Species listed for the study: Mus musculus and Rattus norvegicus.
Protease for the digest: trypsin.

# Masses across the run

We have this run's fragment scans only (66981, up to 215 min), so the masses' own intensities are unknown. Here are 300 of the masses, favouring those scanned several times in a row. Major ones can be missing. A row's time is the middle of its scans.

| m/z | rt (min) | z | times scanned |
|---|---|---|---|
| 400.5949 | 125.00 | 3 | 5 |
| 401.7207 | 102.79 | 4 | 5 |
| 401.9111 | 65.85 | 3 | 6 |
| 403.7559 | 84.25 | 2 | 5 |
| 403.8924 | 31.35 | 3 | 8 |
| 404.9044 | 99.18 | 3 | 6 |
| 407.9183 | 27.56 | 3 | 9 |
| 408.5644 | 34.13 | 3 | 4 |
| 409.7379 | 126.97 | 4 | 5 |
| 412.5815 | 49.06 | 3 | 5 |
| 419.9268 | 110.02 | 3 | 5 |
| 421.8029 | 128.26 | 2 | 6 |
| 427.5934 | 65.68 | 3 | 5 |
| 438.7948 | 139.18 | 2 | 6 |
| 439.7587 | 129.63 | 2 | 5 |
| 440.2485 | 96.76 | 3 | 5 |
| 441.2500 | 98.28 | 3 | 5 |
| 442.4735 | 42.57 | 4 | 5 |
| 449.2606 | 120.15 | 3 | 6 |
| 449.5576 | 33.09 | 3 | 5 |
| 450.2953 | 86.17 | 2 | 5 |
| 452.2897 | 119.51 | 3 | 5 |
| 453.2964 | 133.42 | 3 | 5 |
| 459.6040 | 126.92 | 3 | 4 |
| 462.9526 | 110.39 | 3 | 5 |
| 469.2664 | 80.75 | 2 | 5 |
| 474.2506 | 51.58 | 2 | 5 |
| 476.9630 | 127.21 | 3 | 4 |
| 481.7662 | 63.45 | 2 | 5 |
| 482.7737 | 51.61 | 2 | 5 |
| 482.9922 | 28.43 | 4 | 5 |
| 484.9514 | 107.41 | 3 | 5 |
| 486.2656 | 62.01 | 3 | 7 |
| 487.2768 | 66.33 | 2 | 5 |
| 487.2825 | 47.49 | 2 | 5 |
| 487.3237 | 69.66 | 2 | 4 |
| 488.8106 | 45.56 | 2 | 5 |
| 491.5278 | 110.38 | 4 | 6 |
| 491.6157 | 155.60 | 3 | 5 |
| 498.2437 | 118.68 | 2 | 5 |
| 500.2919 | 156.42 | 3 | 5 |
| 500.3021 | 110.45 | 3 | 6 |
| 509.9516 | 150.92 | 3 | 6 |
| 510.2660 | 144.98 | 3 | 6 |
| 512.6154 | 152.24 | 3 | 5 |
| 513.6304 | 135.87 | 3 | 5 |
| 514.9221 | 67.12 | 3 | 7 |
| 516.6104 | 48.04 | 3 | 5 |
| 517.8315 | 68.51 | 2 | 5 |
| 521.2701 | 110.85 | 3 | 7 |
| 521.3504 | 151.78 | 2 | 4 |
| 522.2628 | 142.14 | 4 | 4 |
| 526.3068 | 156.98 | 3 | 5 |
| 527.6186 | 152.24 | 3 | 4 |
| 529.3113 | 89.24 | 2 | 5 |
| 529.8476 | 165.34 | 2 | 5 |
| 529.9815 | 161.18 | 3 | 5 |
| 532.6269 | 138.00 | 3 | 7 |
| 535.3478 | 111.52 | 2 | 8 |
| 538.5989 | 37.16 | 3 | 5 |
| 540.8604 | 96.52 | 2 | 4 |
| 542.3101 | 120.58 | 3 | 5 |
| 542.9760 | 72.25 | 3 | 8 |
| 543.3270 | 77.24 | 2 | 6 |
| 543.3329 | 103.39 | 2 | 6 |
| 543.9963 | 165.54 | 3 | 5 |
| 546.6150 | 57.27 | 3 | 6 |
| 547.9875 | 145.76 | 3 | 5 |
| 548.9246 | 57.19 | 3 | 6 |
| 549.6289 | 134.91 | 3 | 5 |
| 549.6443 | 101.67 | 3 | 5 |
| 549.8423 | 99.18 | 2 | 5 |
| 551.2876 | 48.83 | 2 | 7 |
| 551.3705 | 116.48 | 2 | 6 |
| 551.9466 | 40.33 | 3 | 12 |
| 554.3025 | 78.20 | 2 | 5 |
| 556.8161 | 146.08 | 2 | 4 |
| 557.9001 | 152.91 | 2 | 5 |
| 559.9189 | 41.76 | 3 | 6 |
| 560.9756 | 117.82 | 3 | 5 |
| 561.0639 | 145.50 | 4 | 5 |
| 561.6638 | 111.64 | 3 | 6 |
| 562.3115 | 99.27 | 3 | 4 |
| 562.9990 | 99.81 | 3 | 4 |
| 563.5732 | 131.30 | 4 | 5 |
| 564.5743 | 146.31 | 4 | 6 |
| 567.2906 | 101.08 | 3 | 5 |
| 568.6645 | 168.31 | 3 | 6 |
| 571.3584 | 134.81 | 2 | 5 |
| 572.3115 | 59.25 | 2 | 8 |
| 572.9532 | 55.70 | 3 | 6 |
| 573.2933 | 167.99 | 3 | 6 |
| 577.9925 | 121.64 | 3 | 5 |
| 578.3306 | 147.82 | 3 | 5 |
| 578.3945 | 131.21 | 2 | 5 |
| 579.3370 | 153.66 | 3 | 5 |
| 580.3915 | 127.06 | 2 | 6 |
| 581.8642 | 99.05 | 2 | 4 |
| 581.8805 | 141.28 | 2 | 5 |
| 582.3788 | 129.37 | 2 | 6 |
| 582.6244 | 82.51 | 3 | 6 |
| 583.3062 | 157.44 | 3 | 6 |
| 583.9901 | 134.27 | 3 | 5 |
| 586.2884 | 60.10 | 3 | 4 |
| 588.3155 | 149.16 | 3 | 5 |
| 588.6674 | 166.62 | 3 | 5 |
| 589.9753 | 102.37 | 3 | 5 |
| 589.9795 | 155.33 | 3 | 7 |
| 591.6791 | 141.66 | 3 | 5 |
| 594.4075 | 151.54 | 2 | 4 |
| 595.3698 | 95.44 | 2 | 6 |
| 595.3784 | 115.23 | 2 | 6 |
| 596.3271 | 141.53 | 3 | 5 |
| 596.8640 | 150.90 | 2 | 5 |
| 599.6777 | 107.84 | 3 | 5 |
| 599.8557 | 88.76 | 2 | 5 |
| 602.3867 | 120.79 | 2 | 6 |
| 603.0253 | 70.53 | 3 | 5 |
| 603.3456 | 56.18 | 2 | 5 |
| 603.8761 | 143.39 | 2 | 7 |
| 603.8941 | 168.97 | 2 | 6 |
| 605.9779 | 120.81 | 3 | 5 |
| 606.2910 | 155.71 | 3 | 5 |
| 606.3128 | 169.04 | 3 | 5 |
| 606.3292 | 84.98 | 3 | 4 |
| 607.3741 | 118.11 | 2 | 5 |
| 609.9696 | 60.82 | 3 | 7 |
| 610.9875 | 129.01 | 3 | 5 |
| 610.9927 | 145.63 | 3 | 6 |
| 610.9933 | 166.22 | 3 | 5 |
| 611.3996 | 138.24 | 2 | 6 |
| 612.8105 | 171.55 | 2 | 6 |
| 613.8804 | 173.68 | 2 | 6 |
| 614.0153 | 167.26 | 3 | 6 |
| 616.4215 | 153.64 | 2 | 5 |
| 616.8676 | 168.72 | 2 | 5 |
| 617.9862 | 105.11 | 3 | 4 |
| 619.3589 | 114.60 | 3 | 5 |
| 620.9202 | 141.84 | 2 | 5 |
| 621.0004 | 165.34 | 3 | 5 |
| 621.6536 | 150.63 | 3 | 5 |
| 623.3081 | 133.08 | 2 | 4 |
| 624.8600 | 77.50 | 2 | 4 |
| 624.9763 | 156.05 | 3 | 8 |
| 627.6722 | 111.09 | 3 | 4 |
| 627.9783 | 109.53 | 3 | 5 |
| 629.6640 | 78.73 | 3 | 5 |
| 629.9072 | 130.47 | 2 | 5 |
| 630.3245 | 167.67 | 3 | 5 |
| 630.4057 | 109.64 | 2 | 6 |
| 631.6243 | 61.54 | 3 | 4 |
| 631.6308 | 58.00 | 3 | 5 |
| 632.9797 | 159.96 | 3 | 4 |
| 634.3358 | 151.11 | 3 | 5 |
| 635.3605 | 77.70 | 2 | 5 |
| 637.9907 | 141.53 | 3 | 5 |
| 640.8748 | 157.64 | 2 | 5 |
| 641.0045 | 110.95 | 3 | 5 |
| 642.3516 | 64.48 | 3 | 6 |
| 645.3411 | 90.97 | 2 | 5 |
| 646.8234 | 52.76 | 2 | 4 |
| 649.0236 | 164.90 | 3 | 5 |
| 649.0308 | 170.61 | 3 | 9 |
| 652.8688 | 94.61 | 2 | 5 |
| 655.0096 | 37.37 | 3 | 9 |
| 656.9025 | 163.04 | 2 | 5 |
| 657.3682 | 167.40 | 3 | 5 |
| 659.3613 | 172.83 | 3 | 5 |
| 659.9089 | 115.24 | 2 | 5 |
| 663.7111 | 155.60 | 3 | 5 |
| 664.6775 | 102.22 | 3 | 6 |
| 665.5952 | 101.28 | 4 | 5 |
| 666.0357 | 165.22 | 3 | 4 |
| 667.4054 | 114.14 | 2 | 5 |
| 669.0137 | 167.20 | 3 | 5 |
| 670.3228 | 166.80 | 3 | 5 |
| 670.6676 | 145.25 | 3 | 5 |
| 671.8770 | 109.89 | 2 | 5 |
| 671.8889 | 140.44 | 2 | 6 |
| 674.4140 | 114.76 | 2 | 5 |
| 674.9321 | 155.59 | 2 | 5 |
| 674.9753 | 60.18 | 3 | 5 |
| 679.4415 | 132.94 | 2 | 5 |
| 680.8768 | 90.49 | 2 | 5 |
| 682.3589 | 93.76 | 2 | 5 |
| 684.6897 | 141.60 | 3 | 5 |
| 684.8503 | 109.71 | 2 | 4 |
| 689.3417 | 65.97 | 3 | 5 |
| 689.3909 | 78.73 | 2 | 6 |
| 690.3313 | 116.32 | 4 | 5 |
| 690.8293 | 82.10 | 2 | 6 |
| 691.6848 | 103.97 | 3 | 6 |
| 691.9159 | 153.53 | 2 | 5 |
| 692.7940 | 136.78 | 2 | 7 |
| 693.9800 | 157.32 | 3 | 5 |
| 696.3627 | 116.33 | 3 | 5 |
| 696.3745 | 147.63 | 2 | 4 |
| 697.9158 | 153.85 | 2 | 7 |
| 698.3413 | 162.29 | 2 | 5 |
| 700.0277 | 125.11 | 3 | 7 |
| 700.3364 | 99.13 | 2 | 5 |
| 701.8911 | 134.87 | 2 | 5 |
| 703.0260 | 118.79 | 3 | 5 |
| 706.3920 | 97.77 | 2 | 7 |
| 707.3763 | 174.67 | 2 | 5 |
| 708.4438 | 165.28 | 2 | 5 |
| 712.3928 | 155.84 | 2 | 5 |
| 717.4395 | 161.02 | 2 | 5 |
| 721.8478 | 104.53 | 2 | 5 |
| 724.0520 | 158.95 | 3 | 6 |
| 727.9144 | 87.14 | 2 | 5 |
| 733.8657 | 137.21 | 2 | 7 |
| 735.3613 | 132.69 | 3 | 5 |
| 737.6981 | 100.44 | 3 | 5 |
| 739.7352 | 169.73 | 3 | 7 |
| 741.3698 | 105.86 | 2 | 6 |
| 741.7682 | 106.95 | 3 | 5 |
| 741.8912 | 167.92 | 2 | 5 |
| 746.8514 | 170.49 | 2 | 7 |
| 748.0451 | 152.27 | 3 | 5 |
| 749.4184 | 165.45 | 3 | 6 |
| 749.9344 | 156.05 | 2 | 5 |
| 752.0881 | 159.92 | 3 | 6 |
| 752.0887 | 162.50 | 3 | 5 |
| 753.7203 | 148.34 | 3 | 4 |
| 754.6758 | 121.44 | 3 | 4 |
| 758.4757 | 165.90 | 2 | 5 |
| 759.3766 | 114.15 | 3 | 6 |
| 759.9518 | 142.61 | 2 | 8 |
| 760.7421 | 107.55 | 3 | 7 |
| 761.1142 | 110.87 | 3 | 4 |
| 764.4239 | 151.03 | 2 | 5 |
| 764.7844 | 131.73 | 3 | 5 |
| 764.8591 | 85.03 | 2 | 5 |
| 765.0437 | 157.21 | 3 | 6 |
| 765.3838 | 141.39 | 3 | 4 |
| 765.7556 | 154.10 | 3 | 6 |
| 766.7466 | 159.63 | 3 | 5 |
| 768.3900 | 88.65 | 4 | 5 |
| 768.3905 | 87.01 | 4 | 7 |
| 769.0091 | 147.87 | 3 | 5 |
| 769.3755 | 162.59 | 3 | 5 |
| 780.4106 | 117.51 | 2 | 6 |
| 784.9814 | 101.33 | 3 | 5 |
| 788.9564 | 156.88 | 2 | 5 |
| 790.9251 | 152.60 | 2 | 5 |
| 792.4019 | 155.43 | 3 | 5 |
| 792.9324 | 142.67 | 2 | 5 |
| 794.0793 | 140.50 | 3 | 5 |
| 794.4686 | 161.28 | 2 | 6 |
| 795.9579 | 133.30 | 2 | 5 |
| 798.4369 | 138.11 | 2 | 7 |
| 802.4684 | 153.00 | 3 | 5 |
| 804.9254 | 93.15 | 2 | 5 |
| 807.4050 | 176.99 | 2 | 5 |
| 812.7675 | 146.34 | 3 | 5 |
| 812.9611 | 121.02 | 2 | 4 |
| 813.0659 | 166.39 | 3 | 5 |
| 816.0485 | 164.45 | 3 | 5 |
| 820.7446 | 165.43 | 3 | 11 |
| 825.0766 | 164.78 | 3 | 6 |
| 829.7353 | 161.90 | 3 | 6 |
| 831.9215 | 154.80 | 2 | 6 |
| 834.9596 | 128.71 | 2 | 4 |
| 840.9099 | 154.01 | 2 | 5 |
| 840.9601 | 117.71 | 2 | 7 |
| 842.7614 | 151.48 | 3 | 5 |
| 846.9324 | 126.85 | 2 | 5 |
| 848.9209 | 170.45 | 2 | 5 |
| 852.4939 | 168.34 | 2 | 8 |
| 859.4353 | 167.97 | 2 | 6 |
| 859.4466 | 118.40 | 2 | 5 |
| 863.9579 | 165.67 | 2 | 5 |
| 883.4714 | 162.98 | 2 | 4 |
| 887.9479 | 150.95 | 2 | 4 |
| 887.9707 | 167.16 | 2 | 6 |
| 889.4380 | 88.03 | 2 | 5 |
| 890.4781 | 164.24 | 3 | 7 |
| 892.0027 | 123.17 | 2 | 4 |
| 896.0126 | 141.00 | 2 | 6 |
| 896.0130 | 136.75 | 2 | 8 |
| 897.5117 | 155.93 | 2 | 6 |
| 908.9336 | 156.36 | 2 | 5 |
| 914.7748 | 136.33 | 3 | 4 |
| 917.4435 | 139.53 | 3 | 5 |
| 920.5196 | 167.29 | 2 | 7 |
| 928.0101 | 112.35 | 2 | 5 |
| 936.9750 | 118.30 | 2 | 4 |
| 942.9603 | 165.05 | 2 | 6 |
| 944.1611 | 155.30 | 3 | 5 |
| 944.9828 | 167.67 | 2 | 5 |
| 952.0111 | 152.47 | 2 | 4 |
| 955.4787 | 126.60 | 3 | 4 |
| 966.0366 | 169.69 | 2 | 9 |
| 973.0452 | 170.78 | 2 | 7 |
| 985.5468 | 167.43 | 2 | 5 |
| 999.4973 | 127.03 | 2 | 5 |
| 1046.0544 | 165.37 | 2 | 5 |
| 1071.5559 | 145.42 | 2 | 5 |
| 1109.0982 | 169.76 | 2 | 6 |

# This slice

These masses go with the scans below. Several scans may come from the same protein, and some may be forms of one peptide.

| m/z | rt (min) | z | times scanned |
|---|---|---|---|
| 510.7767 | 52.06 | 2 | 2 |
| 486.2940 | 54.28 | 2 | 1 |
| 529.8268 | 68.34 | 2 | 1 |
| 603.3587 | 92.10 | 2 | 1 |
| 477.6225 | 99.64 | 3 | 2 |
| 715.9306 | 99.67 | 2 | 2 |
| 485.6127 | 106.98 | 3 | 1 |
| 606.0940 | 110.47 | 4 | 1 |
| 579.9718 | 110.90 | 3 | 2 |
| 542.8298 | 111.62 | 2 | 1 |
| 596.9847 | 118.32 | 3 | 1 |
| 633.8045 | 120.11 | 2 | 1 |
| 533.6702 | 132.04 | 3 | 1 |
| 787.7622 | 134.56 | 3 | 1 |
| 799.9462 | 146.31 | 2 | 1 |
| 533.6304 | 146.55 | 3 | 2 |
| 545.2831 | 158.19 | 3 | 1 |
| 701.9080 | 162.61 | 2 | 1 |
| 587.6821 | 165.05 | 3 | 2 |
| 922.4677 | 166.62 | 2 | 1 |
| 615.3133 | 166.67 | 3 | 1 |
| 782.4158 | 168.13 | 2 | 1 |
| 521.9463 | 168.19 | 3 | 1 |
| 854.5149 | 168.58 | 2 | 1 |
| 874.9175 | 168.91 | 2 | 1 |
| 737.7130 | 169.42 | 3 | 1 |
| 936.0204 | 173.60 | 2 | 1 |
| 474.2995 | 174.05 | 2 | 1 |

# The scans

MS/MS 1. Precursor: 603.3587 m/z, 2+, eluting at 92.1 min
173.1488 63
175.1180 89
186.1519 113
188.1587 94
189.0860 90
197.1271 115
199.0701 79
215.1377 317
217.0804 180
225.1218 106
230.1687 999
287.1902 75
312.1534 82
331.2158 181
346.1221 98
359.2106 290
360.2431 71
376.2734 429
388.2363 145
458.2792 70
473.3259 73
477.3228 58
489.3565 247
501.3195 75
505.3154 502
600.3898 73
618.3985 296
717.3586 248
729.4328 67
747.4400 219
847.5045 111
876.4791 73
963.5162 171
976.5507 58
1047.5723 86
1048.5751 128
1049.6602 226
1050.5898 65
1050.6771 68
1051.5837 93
Potential peptides:
1) [+229.1629]-GTAEELK[+229.1629] (0.90)
Peak labels: 230.1687 (whole tag); 376.2734 (y_1); 618.3985 (y_3); 717.3586 (b_5); 489.3565 (y_2); 747.4400 (y_4); 388.2363 (b_2); 287.1902 (b_1); 600.3898 (y_3-H2O); 360.2431 (a_2); 729.4328 (y_4-H2O)

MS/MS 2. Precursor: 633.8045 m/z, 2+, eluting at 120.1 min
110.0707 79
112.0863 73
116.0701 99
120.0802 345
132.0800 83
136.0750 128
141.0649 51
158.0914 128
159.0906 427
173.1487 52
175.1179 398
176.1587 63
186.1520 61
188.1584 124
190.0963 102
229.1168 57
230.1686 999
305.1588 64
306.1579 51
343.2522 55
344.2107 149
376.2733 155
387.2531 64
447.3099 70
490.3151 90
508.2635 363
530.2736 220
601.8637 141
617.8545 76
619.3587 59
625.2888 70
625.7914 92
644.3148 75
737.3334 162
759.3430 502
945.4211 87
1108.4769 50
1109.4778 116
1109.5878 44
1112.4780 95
Potential peptides:
1) [+229.1629]-NADNDWFR (0.99)
Peak labels: 230.1686 (whole tag); 759.3430 (b_5); 159.0906 (immonium W); 175.1179 (y_1); 508.2635 (y_3); 120.0802 (immonium F); 530.2736 (b_3); 737.3334 (y_5); 344.2107 (b_1); 158.0914 (y_1-NH3); 625.7914 (precursor-NH3++ iso1); 945.4211 (b_6); 644.3148 (b_4); 112.0863 (immonium R-NH3); 625.2888 (precursor-NH3++); 305.1588 (y_2-NH3); 387.2531 (a_2)

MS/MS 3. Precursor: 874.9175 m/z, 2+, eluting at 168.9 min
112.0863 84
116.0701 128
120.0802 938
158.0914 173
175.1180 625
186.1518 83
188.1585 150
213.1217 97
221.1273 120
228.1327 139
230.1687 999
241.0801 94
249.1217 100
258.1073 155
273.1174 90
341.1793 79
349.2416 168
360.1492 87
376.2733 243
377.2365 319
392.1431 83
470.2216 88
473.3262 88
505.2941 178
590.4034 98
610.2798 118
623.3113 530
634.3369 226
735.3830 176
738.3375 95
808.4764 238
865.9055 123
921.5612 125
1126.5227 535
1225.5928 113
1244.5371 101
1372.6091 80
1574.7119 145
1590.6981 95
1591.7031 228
Potential peptides:
1) [+229.1629]-FQETFEDVFSDR (0.99)
Peak labels: 230.1687 (whole tag); 120.0802 (immonium F); 175.1180 (y_1); 1126.5227 (b_7); 623.3113 (y_5); 377.2365 (b_1); 634.3369 (b_3); 505.2941 (b_2); 735.3830 (b_4); 158.0914 (y_1-NH3); 349.2416 (a_1); 258.1073 (QE internal); 1574.7119 (b_11); 865.9055 (precursor-H2O++); 221.1273 (TF-CO internal); 1225.5928 (b_8); 1244.5371 (y_10); 249.1217 (TF internal); 738.3375 (y_6); 273.1174 (y_2-NH3); 360.1492 (y_3-NH3); 112.0863 (immonium R-NH3); 392.1431 (FED internal)

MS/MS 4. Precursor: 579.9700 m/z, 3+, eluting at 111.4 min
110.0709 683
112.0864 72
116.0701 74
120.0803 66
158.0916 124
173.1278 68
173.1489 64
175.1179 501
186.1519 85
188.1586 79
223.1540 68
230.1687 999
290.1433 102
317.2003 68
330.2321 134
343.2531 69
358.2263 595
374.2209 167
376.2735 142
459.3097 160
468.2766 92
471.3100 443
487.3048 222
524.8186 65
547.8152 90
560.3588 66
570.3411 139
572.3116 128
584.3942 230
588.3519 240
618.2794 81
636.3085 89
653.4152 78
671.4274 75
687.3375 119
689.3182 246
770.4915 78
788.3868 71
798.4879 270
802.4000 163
Potential peptides:
1) [+229.1629]-QILSQSTDSLNM[+15.9949]R (0.99)
Peak labels: 230.1687 (whole tag); 358.2263 (b_1); 175.1179 (y_1); 471.3100 (b_2); 584.3942 (b_3); 330.2321 (a_1); 572.3116 (y_5-CH4SO); 158.0916 (y_1-NH3); 687.3375 (y_6-CH4SO); 636.3085 (y_5); 653.4152 (b_4-H2O); 671.4274 (b_4); 112.0864 (immonium R-NH3); 788.3868 (y_7-CH4SO)

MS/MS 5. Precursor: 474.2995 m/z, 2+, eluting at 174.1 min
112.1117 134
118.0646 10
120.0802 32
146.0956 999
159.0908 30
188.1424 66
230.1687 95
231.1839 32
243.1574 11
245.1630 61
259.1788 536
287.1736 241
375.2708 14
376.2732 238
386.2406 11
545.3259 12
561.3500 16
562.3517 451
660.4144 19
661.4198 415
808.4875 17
Potential peptides: unknown

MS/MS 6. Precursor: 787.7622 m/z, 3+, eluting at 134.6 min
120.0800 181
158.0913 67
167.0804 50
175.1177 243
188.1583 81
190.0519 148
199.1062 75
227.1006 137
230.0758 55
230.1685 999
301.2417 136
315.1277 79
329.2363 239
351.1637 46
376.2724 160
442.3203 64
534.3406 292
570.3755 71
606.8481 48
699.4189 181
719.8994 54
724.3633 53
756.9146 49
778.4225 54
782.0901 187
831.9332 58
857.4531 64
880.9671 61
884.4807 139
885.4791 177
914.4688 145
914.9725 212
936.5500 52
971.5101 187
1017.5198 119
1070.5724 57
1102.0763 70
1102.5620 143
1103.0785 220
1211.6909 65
Potential peptides:
1) [+229.1629]-VIQEGRGELPEFQDGTK[+229.1629] (0.90)
Peak labels: 230.1685 (whole tag); 534.3406 (y_3); 329.2363 (b_1); 914.9725 (b_14++ iso1); 782.0901 (precursor-NH3+++); 120.0800 (immonium F); 699.4189 (b_4); 376.2724 (y_1); 914.4688 (b_14++); 301.2417 (a_1); 315.1277 (QEG internal); 570.3755 (b_3); 1211.6909 (b_9); 442.3203 (b_2); 831.9332 (y_13++)

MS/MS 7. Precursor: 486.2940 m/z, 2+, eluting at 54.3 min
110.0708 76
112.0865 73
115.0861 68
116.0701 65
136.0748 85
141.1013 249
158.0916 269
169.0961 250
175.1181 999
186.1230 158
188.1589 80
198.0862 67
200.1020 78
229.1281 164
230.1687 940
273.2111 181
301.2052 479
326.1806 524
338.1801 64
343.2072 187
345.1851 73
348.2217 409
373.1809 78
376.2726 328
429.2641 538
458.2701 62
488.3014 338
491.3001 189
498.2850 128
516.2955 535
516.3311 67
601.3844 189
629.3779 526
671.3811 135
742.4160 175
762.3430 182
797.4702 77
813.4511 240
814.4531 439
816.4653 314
Potential peptides:
1) [+229.1629]-AQSIPAR (0.90)
Peak labels: 175.1181 (y_1); 230.1687 (whole tag); 429.2641 (b_2); 516.2955 (b_3); 629.3779 (b_4); 326.1806 (y_3-NH3); 301.2052 (b_1); 488.3014 (a_3); 158.0916 (y_1-NH3); 169.0961 (PA internal); 141.1013 (PA-CO internal); 601.3844 (a_4); 343.2072 (y_3); 273.2111 (a_1); 229.1281 (y_2-NH3); 671.3811 (y_6); 498.2850 (b_3-H2O); 797.4702 (b_6); 112.0865 (immonium R-NH3)

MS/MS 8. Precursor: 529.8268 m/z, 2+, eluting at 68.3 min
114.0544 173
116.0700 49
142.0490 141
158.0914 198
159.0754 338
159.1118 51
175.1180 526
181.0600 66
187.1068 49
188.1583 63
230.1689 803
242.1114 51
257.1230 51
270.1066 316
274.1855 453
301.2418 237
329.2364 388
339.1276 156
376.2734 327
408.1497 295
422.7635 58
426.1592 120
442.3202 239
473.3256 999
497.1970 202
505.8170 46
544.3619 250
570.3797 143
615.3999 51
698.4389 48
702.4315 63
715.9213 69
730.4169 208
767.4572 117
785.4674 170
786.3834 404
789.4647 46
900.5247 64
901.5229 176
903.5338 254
Potential peptides:
1) [+229.1629]-VIQQSVR (0.99)
Peak labels: 230.1689 (whole tag); 175.1180 (y_1); 274.1855 (y_2); 329.2364 (b_1); 442.3202 (b_2); 301.2418 (a_1); 730.4169 (y_6); 158.0914 (y_1-NH3); 785.4674 (b_5); 570.3797 (b_3); 767.4572 (b_5-H2O); 698.4389 (b_4)

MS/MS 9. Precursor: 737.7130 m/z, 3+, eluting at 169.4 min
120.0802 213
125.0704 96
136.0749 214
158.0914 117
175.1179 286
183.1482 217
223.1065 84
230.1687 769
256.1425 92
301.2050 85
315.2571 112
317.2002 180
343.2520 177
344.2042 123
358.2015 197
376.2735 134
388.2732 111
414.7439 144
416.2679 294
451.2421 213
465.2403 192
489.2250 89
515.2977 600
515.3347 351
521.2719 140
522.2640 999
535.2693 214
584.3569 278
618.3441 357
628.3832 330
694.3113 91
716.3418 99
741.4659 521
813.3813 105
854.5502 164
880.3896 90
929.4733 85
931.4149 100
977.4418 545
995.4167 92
Potential peptides:
1) [+229.1629]-LGDLLISQFSGSNAEQM[+15.9949]R (0.90)
Peak labels: 230.1687 (whole tag); 515.2977 (b_3); 741.4659 (b_5); 628.3832 (b_4); 175.1179 (y_1); 120.0802 (immonium F); 343.2520 (b_1); 854.5502 (b_6); 158.0914 (y_1-NH3); 315.2571 (a_1); 931.4149 (y_9-CH4SO); 995.4167 (y_9)

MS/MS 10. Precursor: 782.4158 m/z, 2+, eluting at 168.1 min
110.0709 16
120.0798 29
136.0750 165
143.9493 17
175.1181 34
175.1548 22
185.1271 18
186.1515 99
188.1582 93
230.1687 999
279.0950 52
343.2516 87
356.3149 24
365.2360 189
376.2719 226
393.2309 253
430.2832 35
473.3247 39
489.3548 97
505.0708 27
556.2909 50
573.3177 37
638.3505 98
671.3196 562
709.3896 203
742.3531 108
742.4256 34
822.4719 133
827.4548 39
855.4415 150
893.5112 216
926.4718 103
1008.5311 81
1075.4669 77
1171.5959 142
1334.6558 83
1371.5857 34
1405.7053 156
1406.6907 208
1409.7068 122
Potential peptides:
1) [+229.1629]-YYDAIAC[+45.9877]LK[+229.1629] (0.99)
Peak labels: 230.1687 (whole tag); 671.3196 (b_3); 393.2309 (b_1); 376.2719 (y_1); 893.5112 (y_6); 709.3896 (y_4); 365.2360 (a_1); 136.0750 (immonium Y); 855.4415 (b_5); 1171.5959 (y_8); 822.4719 (y_5); 742.3531 (b_4); 926.4718 (b_6); 638.3505 (y_3); 489.3548 (y_2); 1008.5311 (y_7); 1075.4669 (b_7); 279.0950 (YD internal); 556.2909 (b_2); 185.1271 (AI internal)

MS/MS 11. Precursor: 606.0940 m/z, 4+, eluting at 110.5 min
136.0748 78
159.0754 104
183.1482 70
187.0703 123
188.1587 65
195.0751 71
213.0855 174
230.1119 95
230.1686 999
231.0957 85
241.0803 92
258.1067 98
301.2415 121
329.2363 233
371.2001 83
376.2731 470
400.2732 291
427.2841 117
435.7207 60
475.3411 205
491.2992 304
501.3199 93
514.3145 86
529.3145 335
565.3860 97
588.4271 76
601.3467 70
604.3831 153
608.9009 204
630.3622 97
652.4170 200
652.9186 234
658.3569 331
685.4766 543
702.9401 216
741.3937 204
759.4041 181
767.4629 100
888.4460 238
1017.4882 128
Potential peptides:
1) [+229.1629]-VAEETEETSSSK[+229.1629]PLVK[+229.1629] (0.99)
Peak labels: 230.1686 (whole tag); 685.4766 (y_4); 376.2731 (y_1); 529.3145 (b_3); 658.3569 (b_4); 400.2732 (b_2); 888.4460 (b_6); 652.9186 (y_8++ iso1); 329.2363 (b_1); 702.9401 (y_9++); 475.3411 (y_2); 608.9009 (y_7++); 741.3937 (b_5-H2O); 652.4170 (y_8++); 759.4041 (b_5); 213.0855 (ET-H2O internal); 1017.4882 (b_7); 301.2415 (a_1); 767.4629 (y_10++); 630.3622 (a_4); 565.3860 (y_6++); 501.3199 (a_3); 231.0957 (ET internal); 588.4271 (y_3)

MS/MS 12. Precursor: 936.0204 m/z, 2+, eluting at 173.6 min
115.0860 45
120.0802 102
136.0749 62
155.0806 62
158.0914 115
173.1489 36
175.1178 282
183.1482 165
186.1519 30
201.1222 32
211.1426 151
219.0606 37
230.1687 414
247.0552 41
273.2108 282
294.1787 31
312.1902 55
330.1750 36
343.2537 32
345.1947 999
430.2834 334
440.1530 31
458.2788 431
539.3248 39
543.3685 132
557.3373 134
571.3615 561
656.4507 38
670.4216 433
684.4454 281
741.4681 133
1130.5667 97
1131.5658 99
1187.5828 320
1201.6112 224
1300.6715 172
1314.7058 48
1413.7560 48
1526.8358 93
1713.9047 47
Potential peptides:
1) [+229.1629]-DLLLGPC[+45.9877]VDLPLTAR (0.99)
Peak labels: 345.1947 (b_1); 571.3615 (b_3); 670.4216 (y_6); 458.2788 (b_2); 230.1687 (whole tag); 430.2834 (a_2); 1187.5828 (y_11); 175.1178 (y_1); 684.4454 (b_4); 1201.6112 (b_9); 1300.6715 (y_12); 183.1482 (LP-CO internal); 211.1426 (LP internal); 557.3373 (y_5); 741.4681 (b_5); 543.3685 (a_3); 158.0914 (y_1-NH3); 1131.5658 (y_10 iso1); 1130.5667 (y_10); 1526.8358 (y_14); 155.0806 (GP internal); 312.1902 (PLT internal); 1413.7560 (y_13); 1314.7058 (b_10); 247.0552 (PC[+45.9877] internal); 539.3248 (y_5-H2O); 656.4507 (a_4); 219.0606 (PC[+45.9877]-CO internal); 330.1750 (y_3-NH3); 294.1787 (PLT-H2O internal)

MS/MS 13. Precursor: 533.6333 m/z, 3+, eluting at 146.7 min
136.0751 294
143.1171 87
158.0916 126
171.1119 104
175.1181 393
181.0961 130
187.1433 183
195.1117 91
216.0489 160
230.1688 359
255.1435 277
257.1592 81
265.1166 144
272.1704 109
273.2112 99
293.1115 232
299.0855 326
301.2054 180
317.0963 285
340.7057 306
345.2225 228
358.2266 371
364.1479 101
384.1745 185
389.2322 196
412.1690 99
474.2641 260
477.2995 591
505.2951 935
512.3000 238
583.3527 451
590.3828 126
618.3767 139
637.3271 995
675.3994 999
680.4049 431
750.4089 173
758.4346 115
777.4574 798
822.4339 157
Potential peptides:
1) [+229.1629]-AGFIGM[+15.9949]PPPTLPR (0.99)
Peak labels: 675.3994 (b_5); 505.2951 (b_3); 777.4574 (y_7); 477.2995 (a_3); 583.3527 (y_5); 680.4049 (y_6); 175.1181 (y_1); 358.2266 (b_2); 230.1688 (whole tag); 340.7057 (y_6++); 255.1435 (y_2-NH3); 512.3000 (precursor-CH4SO+++); 389.2322 (y_7++); 301.2054 (b_1); 822.4339 (b_6); 618.3767 (b_4); 158.0916 (y_1-NH3); 590.3828 (a_4); 758.4346 (b_6-CH4SO); 272.1704 (y_2); 171.1119 (IG internal); 273.2112 (a_1); 195.1117 (PP internal); 143.1171 (IG-CO internal)

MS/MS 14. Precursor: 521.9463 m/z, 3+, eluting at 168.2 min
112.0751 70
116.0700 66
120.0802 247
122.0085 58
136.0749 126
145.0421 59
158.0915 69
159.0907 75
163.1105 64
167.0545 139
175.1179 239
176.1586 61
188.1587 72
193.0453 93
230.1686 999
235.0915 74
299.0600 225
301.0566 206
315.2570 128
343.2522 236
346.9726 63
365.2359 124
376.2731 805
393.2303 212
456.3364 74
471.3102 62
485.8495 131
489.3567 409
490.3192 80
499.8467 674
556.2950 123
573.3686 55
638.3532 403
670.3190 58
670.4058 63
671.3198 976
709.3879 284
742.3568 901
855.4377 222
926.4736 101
The same neutral mass as scan 10, at another charge and at about the same time. The peaks in common include scan 10's b_3, b_4, b_5, b_6, y_1, y_2, y_3 and y_4.
Potential peptides:
1) [+229.1629]-YYDAIAC[+45.9877]LK[+229.1629] (0.99)
Peak labels: 230.1686 (whole tag); 671.3198 (b_3); 742.3568 (b_4); 376.2731 (y_1); 489.3567 (y_2); 638.3532 (y_3); 709.3879 (y_4); 855.4377 (b_5); 393.2303 (b_1); 136.0749 (immonium Y); 365.2359 (a_1); 556.2950 (b_2); 926.4736 (b_6)

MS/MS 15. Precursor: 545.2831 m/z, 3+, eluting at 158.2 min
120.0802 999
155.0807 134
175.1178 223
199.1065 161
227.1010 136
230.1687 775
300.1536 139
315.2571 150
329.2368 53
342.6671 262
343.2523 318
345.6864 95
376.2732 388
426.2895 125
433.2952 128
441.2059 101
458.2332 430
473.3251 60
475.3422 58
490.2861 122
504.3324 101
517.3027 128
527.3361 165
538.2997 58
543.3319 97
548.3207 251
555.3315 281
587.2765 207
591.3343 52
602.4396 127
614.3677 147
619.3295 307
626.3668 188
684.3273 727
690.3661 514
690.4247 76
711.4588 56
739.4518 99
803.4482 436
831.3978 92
Potential peptides:
1) [+229.1629]-LM[+15.9949]EALFPEGPER (0.99)
Peak labels: 120.0802 (immonium F); 230.1687 (whole tag); 684.3273 (y_6); 690.3661 (b_4); 803.4482 (b_5); 458.2332 (y_4); 343.2523 (b_1); 619.3295 (b_3); 555.3315 (b_3-CH4SO); 342.6671 (y_6++); 175.1178 (y_1); 587.2765 (y_5); 626.3668 (b_4-CH4SO); 199.1065 (PE-CO internal); 315.2571 (a_1); 227.1010 (PE internal); 155.0807 (GP internal); 426.2895 (b_2-CH4SO); 490.2861 (b_2); 441.2059 (y_4-NH3); 739.4518 (b_5-CH4SO); 831.3978 (y_7); 591.3343 (a_3)

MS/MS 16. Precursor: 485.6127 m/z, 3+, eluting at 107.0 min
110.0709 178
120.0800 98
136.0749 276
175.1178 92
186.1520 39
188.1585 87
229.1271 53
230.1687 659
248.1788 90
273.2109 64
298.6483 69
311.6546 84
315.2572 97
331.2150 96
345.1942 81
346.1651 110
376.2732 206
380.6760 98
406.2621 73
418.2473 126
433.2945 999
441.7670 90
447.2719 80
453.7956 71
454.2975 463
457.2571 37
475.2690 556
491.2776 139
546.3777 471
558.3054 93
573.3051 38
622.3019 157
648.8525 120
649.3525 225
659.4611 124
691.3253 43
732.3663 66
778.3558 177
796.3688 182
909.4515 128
Potential peptides:
1) [+229.1629]-TSGM[+15.9949]SSLLGK[+229.1629] (0.99)
Peak labels: 433.2945 (y_2); 230.1687 (whole tag); 475.2690 (b_3); 546.3777 (y_3); 376.2732 (y_1); 796.3688 (b_6); 778.3558 (b_6-H2O); 622.3019 (b_4); 909.4515 (b_7); 418.2473 (b_2); 659.4611 (y_4); 331.2150 (b_1); 558.3054 (b_4-CH4SO); 447.2719 (a_3); 732.3663 (b_6-CH4SO); 691.3253 (b_5-H2O); 457.2571 (b_3-H2O)

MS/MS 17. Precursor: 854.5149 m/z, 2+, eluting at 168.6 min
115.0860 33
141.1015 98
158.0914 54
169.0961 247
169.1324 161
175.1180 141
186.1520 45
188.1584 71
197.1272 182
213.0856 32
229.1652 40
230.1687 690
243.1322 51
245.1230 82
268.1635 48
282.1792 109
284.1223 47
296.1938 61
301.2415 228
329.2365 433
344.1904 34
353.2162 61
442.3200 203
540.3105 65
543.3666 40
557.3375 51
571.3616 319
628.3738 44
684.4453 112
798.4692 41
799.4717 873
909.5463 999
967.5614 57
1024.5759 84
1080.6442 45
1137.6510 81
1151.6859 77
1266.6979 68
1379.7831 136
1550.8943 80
Potential peptides:
1) [+229.1629]-VLELDPALAPVVSR (0.90)
Peak labels: 909.5463 (y_9); 799.4717 (b_5); 230.1687 (whole tag); 329.2365 (b_1); 571.3616 (b_3); 169.0961 (PA internal); 301.2415 (a_1); 442.3200 (b_2); 197.1272 (PV internal); 169.1324 (PV-CO internal); 175.1180 (y_1); 1379.7831 (y_13); 684.4453 (b_4); 282.1792 (PAL internal); 141.1015 (PA-CO internal); 1024.5759 (y_10); 245.1230 (y_2-NH3); 1137.6510 (y_11); 1151.6859 (b_9); 1266.6979 (y_12); 540.3105 (y_5-NH3); 353.2162 (PALA internal); 296.1938 (PVV internal); 967.5614 (b_7); 158.0914 (y_1-NH3); 557.3375 (y_5); 243.1322 (LE internal); 268.1635 (APV internal); 284.1223 (DPA internal); 1080.6442 (b_8); 628.3738 (y_6); 543.3666 (a_3); 344.1904 (y_3-NH3); 213.0856 (DP internal)

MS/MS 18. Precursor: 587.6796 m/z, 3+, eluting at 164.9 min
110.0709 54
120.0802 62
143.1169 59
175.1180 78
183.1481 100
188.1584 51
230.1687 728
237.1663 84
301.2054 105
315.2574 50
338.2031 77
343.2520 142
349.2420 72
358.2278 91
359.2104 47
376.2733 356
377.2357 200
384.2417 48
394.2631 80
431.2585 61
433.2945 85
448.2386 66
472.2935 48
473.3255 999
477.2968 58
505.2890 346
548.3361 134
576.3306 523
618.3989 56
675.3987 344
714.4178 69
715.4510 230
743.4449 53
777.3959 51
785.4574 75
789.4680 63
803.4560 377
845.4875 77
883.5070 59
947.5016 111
Potential peptides:
1) [+229.1629]-FQAVQISGLDPK[+229.1629] (0.99)
Peak labels: 473.3255 (y_2); 230.1687 (whole tag); 576.3306 (b_3); 803.4560 (b_5); 376.2733 (y_1); 505.2890 (b_2); 675.3987 (b_4); 377.2357 (b_1); 548.3361 (a_3); 237.1663 (y_2++); 845.4875 (y_6); 349.2420 (a_1); 120.0802 (immonium F); 477.2968 (a_2)

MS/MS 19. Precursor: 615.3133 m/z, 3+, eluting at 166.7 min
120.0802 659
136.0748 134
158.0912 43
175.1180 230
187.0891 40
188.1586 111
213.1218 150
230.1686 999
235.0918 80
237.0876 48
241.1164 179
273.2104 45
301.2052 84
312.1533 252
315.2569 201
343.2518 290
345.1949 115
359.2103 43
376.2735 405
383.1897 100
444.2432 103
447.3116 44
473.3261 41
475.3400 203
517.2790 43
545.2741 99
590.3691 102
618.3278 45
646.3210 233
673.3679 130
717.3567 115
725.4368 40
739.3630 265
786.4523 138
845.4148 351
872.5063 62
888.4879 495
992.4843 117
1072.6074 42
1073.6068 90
Potential peptides:
1) [+229.1629]-EGETAQFLC[+45.9877]DVK[+229.1629] (0.99)
Peak labels: 230.1686 (whole tag); 120.0802 (immonium F); 376.2735 (y_1); 845.4148 (b_6); 739.3630 (y_4); 646.3210 (b_4); 475.3400 (y_2); 992.4843 (b_7); 717.3567 (b_5); 590.3691 (y_3); 545.2741 (b_3); 618.3278 (a_4); 517.2790 (a_3); 359.2103 (b_1)

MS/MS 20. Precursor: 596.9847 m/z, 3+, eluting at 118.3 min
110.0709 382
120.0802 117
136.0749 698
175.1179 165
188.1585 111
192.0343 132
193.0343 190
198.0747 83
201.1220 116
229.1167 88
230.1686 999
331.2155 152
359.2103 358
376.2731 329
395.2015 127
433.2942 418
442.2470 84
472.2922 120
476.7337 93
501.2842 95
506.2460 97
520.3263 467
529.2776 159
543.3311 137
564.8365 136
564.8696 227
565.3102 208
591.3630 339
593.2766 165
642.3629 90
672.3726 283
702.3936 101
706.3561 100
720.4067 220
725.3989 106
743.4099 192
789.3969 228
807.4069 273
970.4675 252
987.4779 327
Potential peptides:
1) [+229.1629]-EM[+15.9949]SITYVEASGK[+229.1629] (0.99)
Peak labels: 230.1686 (whole tag); 136.0749 (immonium Y); 520.3263 (y_3); 433.2942 (y_2); 359.2103 (b_1); 591.3630 (y_4); 376.2731 (y_1); 807.4069 (b_5); 970.4675 (b_6); 789.3969 (b_5-H2O); 720.4067 (y_5); 743.4099 (b_5-CH4SO); 593.2766 (b_3); 529.2776 (b_3-CH4SO); 331.2155 (a_1); 201.1220 (SI internal); 702.3936 (y_5-H2O); 706.3561 (b_4); 506.2460 (b_2); 642.3629 (b_4-CH4SO); 229.1167 (VE internal); 442.2470 (b_2-CH4SO)

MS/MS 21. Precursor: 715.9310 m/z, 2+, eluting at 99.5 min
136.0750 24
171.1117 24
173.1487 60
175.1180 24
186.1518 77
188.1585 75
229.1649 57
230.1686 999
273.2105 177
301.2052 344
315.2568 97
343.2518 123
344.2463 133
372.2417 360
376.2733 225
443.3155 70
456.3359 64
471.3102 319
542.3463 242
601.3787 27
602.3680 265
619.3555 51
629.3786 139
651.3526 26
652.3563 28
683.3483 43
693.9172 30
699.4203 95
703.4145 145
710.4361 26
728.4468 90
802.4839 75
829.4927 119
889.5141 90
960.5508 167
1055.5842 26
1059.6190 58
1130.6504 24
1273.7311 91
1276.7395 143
Potential peptides:
1) [+229.1629]-AAVASVTPEK[+229.1629] (0.99)
Peak labels: 230.1686 (whole tag); 372.2417 (b_2); 301.2052 (b_1); 471.3102 (b_3); 602.3680 (y_3); 542.3463 (b_4); 376.2733 (y_1); 273.2105 (a_1); 960.5508 (y_7); 703.4145 (y_4); 629.3786 (b_5); 344.2463 (a_2); 829.4927 (b_7); 889.5141 (y_6); 728.4468 (b_6); 802.4839 (y_5); 443.3155 (a_3); 1059.6190 (y_8); 710.4361 (b_6-H2O); 1055.5842 (b_9); 1130.6504 (y_9); 171.1117 (AV internal)

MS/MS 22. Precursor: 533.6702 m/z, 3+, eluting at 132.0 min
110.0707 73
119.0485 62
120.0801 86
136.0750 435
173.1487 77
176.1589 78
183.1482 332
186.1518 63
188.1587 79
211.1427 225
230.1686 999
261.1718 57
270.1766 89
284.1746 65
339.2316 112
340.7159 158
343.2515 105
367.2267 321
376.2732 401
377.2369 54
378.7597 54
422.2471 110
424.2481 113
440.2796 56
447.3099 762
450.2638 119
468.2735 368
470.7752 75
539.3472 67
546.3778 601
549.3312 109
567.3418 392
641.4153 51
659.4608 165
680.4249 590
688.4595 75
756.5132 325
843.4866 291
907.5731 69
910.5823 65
Potential peptides:
1) [+229.1629]-HTVLYPLVAK[+229.1629] (0.99)
Peak labels: 230.1686 (whole tag); 447.3099 (y_2); 546.3778 (y_3); 680.4249 (b_4); 136.0750 (immonium Y); 376.2732 (y_1); 567.3418 (b_3); 468.2735 (b_2); 183.1482 (PL-CO internal); 756.5132 (y_5); 367.2267 (b_1); 843.4866 (b_5); 211.1427 (PL internal); 659.4608 (y_4); 340.7159 (b_4++); 450.2638 (b_2-H2O); 339.2316 (a_1); 422.2471 (b_5++); 549.3312 (b_3-H2O); 470.7752 (b_6++); 110.0707 (immonium H); 539.3472 (a_3); 284.1746 (b_3++); 440.2796 (a_2); 378.7597 (y_5++)

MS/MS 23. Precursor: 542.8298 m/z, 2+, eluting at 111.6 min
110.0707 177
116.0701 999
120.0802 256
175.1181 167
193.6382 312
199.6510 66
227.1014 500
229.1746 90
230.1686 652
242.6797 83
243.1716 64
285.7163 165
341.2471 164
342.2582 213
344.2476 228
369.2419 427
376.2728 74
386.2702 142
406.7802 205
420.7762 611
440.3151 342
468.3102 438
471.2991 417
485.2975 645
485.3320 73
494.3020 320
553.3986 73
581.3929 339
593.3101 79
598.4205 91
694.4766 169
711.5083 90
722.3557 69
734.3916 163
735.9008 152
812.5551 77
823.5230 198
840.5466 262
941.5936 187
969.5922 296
Potential peptides:
1) [+229.1629]-RVLLEEP (0.99)
Peak labels: 116.0701 (y_1); 230.1686 (whole tag); 485.2975 (b_6++); 420.7762 (b_5++); 227.1014 (y_2-H2O); 468.3102 (b_2-NH3); 581.3929 (b_3-NH3); 969.5922 (b_6); 840.5466 (b_5); 823.5230 (b_5-NH3); 941.5936 (a_6); 694.4766 (b_4-NH3); 386.2702 (b_1); 598.4205 (b_3); 711.5083 (b_4); 812.5551 (a_5); 485.3320 (b_2)

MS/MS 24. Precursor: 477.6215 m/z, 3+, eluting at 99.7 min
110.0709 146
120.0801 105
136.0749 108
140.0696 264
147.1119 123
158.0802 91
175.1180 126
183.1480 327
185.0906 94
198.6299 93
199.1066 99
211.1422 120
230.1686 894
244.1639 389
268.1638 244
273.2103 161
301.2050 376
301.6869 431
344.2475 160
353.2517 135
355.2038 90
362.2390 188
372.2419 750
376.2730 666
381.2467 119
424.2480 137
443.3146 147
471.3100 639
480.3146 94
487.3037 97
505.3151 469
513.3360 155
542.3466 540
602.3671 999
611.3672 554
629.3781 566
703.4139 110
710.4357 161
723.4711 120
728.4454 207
The same neutral mass as scan 21, in a different charge state and at about the same time. Recurring here: that scan's b_2, b_3, b_4, b_5, b_6, y_1, y_3 and y_4.
Potential peptides:
1) [+229.1629]-AAVASVTPEK[+229.1629] (0.99)
Peak labels: 602.3671 (y_3); 230.1686 (whole tag); 372.2419 (b_2); 376.2730 (y_1); 471.3100 (b_3); 629.3781 (b_5); 611.3672 (b_5-H2O); 542.3466 (b_4); 505.3151 (y_2); 301.6869 (y_3++); 301.2050 (b_1); 728.4454 (b_6); 710.4357 (b_6-H2O); 273.2103 (a_1); 344.2475 (a_2); 443.3146 (a_3); 703.4139 (y_4); 199.1066 (TP internal); 487.3037 (y_2-H2O)

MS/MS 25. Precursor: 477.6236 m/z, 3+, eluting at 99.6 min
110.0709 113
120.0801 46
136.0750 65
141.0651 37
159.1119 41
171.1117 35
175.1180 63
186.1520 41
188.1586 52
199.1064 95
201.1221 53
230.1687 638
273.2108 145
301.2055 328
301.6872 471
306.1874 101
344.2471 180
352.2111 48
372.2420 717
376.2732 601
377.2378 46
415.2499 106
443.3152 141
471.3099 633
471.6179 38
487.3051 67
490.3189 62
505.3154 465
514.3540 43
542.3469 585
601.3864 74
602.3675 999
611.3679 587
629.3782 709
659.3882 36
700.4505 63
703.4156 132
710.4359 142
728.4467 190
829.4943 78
Same neutral mass as scan 21, at another charge and at about the same time. Shared peaks include scan 21's b_3, b_4, b_5, b_6, b_7, y_1, y_3 and y_4.
Potential peptides:
1) [+229.1629]-AAVASVTPEK[+229.1629] (0.99)
Peak labels: 602.3675 (y_3); 372.2420 (b_2); 629.3782 (b_5); 230.1687 (whole tag); 471.3099 (b_3); 376.2732 (y_1); 611.3679 (b_5-H2O); 542.3469 (b_4); 301.6872 (y_3++); 505.3154 (y_2); 301.2055 (b_1); 728.4467 (b_6); 344.2471 (a_2); 273.2108 (a_1); 710.4359 (b_6-H2O); 443.3152 (a_3); 703.4156 (y_4); 199.1064 (TP internal); 829.4943 (b_7); 601.3864 (a_5); 487.3051 (y_2-H2O); 700.4505 (a_6); 201.1221 (VT internal); 352.2111 (y_4++); 514.3540 (a_4); 471.6179 (precursor-H2O+++); 171.1117 (AV internal)

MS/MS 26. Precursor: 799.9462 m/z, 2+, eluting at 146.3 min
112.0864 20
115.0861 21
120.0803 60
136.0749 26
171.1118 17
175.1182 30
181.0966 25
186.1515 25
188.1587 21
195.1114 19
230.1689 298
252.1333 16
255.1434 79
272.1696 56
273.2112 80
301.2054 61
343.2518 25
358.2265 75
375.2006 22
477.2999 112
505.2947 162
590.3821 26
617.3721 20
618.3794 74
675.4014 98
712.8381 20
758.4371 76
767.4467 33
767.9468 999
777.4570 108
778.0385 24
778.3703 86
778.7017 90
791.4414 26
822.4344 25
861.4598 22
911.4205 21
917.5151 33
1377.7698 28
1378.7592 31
The same neutral mass as scan 13, in a different charge state and at about the same time. Recurring here: that scan's b_2, b_3, b_4, b_5, b_6, y_1, y_2 and y_7.
Potential peptides:
1) [+229.1629]-AGFIGM[+15.9949]PPPTLPR (0.99)
Peak labels: 767.9468 (precursor-CH4SO++); 230.1689 (whole tag); 505.2947 (b_3); 477.2999 (a_3); 777.4570 (y_7); 675.4014 (b_5); 273.2112 (a_1); 255.1434 (y_2-NH3); 758.4371 (b_6-CH4SO); 358.2265 (b_2); 618.3794 (b_4); 301.2054 (b_1); 120.0803 (immonium F); 272.1696 (y_2); 917.5151 (y_9-CH4SO); 175.1182 (y_1); 590.3821 (a_4); 791.4414 (precursor-NH3++); 822.4344 (b_6); 375.2006 (GFIG internal); 112.0864 (immonium R-NH3)

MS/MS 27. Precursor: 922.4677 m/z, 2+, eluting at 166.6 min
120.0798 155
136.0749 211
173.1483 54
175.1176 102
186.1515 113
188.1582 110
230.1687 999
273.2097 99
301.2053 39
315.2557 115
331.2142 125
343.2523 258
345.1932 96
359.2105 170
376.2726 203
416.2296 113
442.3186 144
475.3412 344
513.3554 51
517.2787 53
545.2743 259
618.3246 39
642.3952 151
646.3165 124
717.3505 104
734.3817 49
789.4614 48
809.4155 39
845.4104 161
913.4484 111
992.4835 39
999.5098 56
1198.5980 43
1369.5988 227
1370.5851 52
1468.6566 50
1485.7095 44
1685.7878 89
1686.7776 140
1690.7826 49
Same neutral mass as scan 19, at another charge and at about the same time. Shared peaks include scan 19's b_1, b_3, b_4, b_5, b_6, b_7, y_1 and y_2.
Potential peptides:
1) [+229.1629]-EGETAQFLC[+45.9877]DVK[+229.1629] (0.99)
Peak labels: 230.1687 (whole tag); 475.3412 (y_2); 545.2743 (b_3); 1369.5988 (b_10); 376.2726 (y_1); 359.2105 (b_1); 845.4104 (b_6); 120.0798 (immonium F); 331.2142 (a_1); 646.3165 (b_4); 416.2296 (b_2); 913.4484 (precursor-H2O++); 717.3505 (b_5); 999.5098 (y_6); 517.2787 (a_3); 1468.6566 (b_11); 1485.7095 (y_11); 1198.5980 (y_8); 618.3246 (a_4); 992.4835 (b_7)

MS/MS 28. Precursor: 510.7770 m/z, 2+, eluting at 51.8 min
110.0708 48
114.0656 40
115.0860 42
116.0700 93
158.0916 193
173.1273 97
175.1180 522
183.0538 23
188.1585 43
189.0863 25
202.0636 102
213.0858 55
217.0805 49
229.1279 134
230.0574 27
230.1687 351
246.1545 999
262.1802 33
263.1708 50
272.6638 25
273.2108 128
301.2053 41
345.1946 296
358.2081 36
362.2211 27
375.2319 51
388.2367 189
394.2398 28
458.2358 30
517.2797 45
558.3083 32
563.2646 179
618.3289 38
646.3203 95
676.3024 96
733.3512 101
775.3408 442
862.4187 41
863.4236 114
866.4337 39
Potential peptides:
1) [+229.1629]-ASEESLR (0.95)
Peak labels: 175.1180 (y_1); 230.1687 (whole tag); 158.0916 (y_1-NH3); 388.2367 (b_2); 273.2108 (a_1); 733.3512 (b_5); 646.3203 (b_4); 375.2319 (y_3); 517.2797 (b_3); 301.2053 (b_1); 618.3289 (a_4); 358.2081 (y_3-NH3)

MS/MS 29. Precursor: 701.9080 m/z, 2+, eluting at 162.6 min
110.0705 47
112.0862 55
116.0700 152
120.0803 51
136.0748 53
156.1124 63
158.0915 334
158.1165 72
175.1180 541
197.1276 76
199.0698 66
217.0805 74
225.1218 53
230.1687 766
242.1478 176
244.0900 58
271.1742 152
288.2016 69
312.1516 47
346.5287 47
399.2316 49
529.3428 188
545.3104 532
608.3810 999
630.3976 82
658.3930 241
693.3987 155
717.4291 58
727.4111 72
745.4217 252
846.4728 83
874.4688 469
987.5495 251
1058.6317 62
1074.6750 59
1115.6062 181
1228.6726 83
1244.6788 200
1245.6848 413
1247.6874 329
Potential peptides:
1) [+229.1629]-RLMDELQLR (0.90)
Peak labels: 230.1687 (whole tag); 175.1180 (y_1); 874.4688 (b_5); 158.0915 (y_1-NH3); 745.4217 (b_4); 987.5495 (b_6); 658.3930 (y_5); 529.3428 (y_4); 1115.6062 (b_7); 242.1478 (LQ internal); 693.3987 (precursor-NH3++); 271.1742 (y_2-NH3); 1228.6726 (b_8); 846.4728 (a_5); 630.3976 (b_3); 727.4111 (b_4-H2O); 288.2016 (y_2); 717.4291 (a_4); 112.0862 (immonium R-NH3); 399.2316 (y_3-NH3)

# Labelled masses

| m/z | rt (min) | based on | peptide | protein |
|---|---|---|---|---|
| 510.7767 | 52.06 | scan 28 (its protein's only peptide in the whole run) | [+229.1629]-ASEESLR | Morc2a (rests on one peptide) |
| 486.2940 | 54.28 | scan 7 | [+229.1629]-AQSIPAR | Cfdp1 |
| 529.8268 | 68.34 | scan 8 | [+229.1629]-VIQQSVR | Arhgef2 |
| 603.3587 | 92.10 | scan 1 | [+229.1629]-GTAEELK[+229.1629] | - |
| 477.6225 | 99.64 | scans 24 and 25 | [+229.1629]-AAVASVTPEK[+229.1629] | Arhgef2 |
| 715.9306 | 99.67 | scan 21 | [+229.1629]-AAVASVTPEK[+229.1629] | Arhgef2 |
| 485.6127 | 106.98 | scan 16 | [+229.1629]-TSGM[+15.9949]SSLLGK[+229.1629] | Cfdp1 |
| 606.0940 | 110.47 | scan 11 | [+229.1629]-VAEETEETSSSK[+229.1629]PLVK[+229.1629] | Cfdp1 |
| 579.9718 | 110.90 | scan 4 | [+229.1629]-QILSQSTDSLNM[+15.9949]R | Arhgef2 |
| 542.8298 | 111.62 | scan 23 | [+229.1629]-RVLLEEP | Pla2g15 |
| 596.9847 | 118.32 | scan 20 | [+229.1629]-EM[+15.9949]SITYVEASGK[+229.1629] | Acp5 |
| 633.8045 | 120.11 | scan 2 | [+229.1629]-NADNDWFR | Ufc1 |
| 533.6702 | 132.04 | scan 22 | [+229.1629]-HTVLYPLVAK[+229.1629] | Aip |
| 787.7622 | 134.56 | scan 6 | [+229.1629]-VIQEGRGELPEFQDGTK[+229.1629] | Aip |
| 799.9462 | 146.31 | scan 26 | [+229.1629]-AGFIGM[+15.9949]PPPTLPR | Arhgef2 |
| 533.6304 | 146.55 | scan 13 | [+229.1629]-AGFIGM[+15.9949]PPPTLPR | Arhgef2 |
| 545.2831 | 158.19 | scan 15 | [+229.1629]-LM[+15.9949]EALFPEGPER | Arhgef2 |
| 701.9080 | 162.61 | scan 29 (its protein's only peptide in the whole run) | [+229.1629]-RLMDELQLR | Rom1 (rests on one peptide) |
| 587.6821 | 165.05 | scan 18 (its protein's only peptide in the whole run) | [+229.1629]-FQAVQISGLDPK[+229.1629] | Pdf (rests on one peptide) |
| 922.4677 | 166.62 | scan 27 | [+229.1629]-EGETAQFLC[+45.9877]DVK[+229.1629] | Aip |
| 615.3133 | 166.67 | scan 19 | [+229.1629]-EGETAQFLC[+45.9877]DVK[+229.1629] | Aip |
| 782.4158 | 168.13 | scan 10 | [+229.1629]-YYDAIAC[+45.9877]LK[+229.1629] | Aip |
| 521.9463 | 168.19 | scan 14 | [+229.1629]-YYDAIAC[+45.9877]LK[+229.1629] | Aip |
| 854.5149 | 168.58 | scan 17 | [+229.1629]-VLELDPALAPVVSR | Aip |
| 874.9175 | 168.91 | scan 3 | [+229.1629]-FQETFEDVFSDR | Acp5 |
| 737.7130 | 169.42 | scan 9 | [+229.1629]-LGDLLISQFSGSNAEQM[+15.9949]R | Arhgef2 |
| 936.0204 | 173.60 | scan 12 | [+229.1629]-DLLLGPC[+45.9877]VDLPLTAR | Arhgef2 |
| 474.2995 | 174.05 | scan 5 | not assigned | - |

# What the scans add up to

- Scans 3 and 20: 2 peptides of Tartrate-resistant acid phosphatase type 5 (Acp5, P29288, Rattus norvegicus). These scans cover residues 88-99 and 303-314 of its 327 residues.
- Scans 4, 8, 9, 12, 13, 15, 21, 24, 25 and 26: 7 peptides of Rho guanine nucleotide exchange factor 2 (Arhgef2, Q5FVC2, Rattus norvegicus). These scans cover residues 169-181, 319-336, 566-572, 627-639, 668-682, 761-772 and 789-798 of its 985 residues.
- Scans 6, 10, 14, 17, 19, 22 and 27: 5 peptides of AH receptor-interacting protein (Aip, Q5FWY5, Rattus norvegicus). These scans cover residues 17-33, 82-103, 202-210 and 291-304 of its 330 residues.
- Scans 7, 11 and 16: 3 peptides of Craniofacial development protein 1 (Cfdp1, Q75UQ2, Rattus norvegicus). These scans cover residues 55-61, 131-146 and 217-226 of its 295 residues.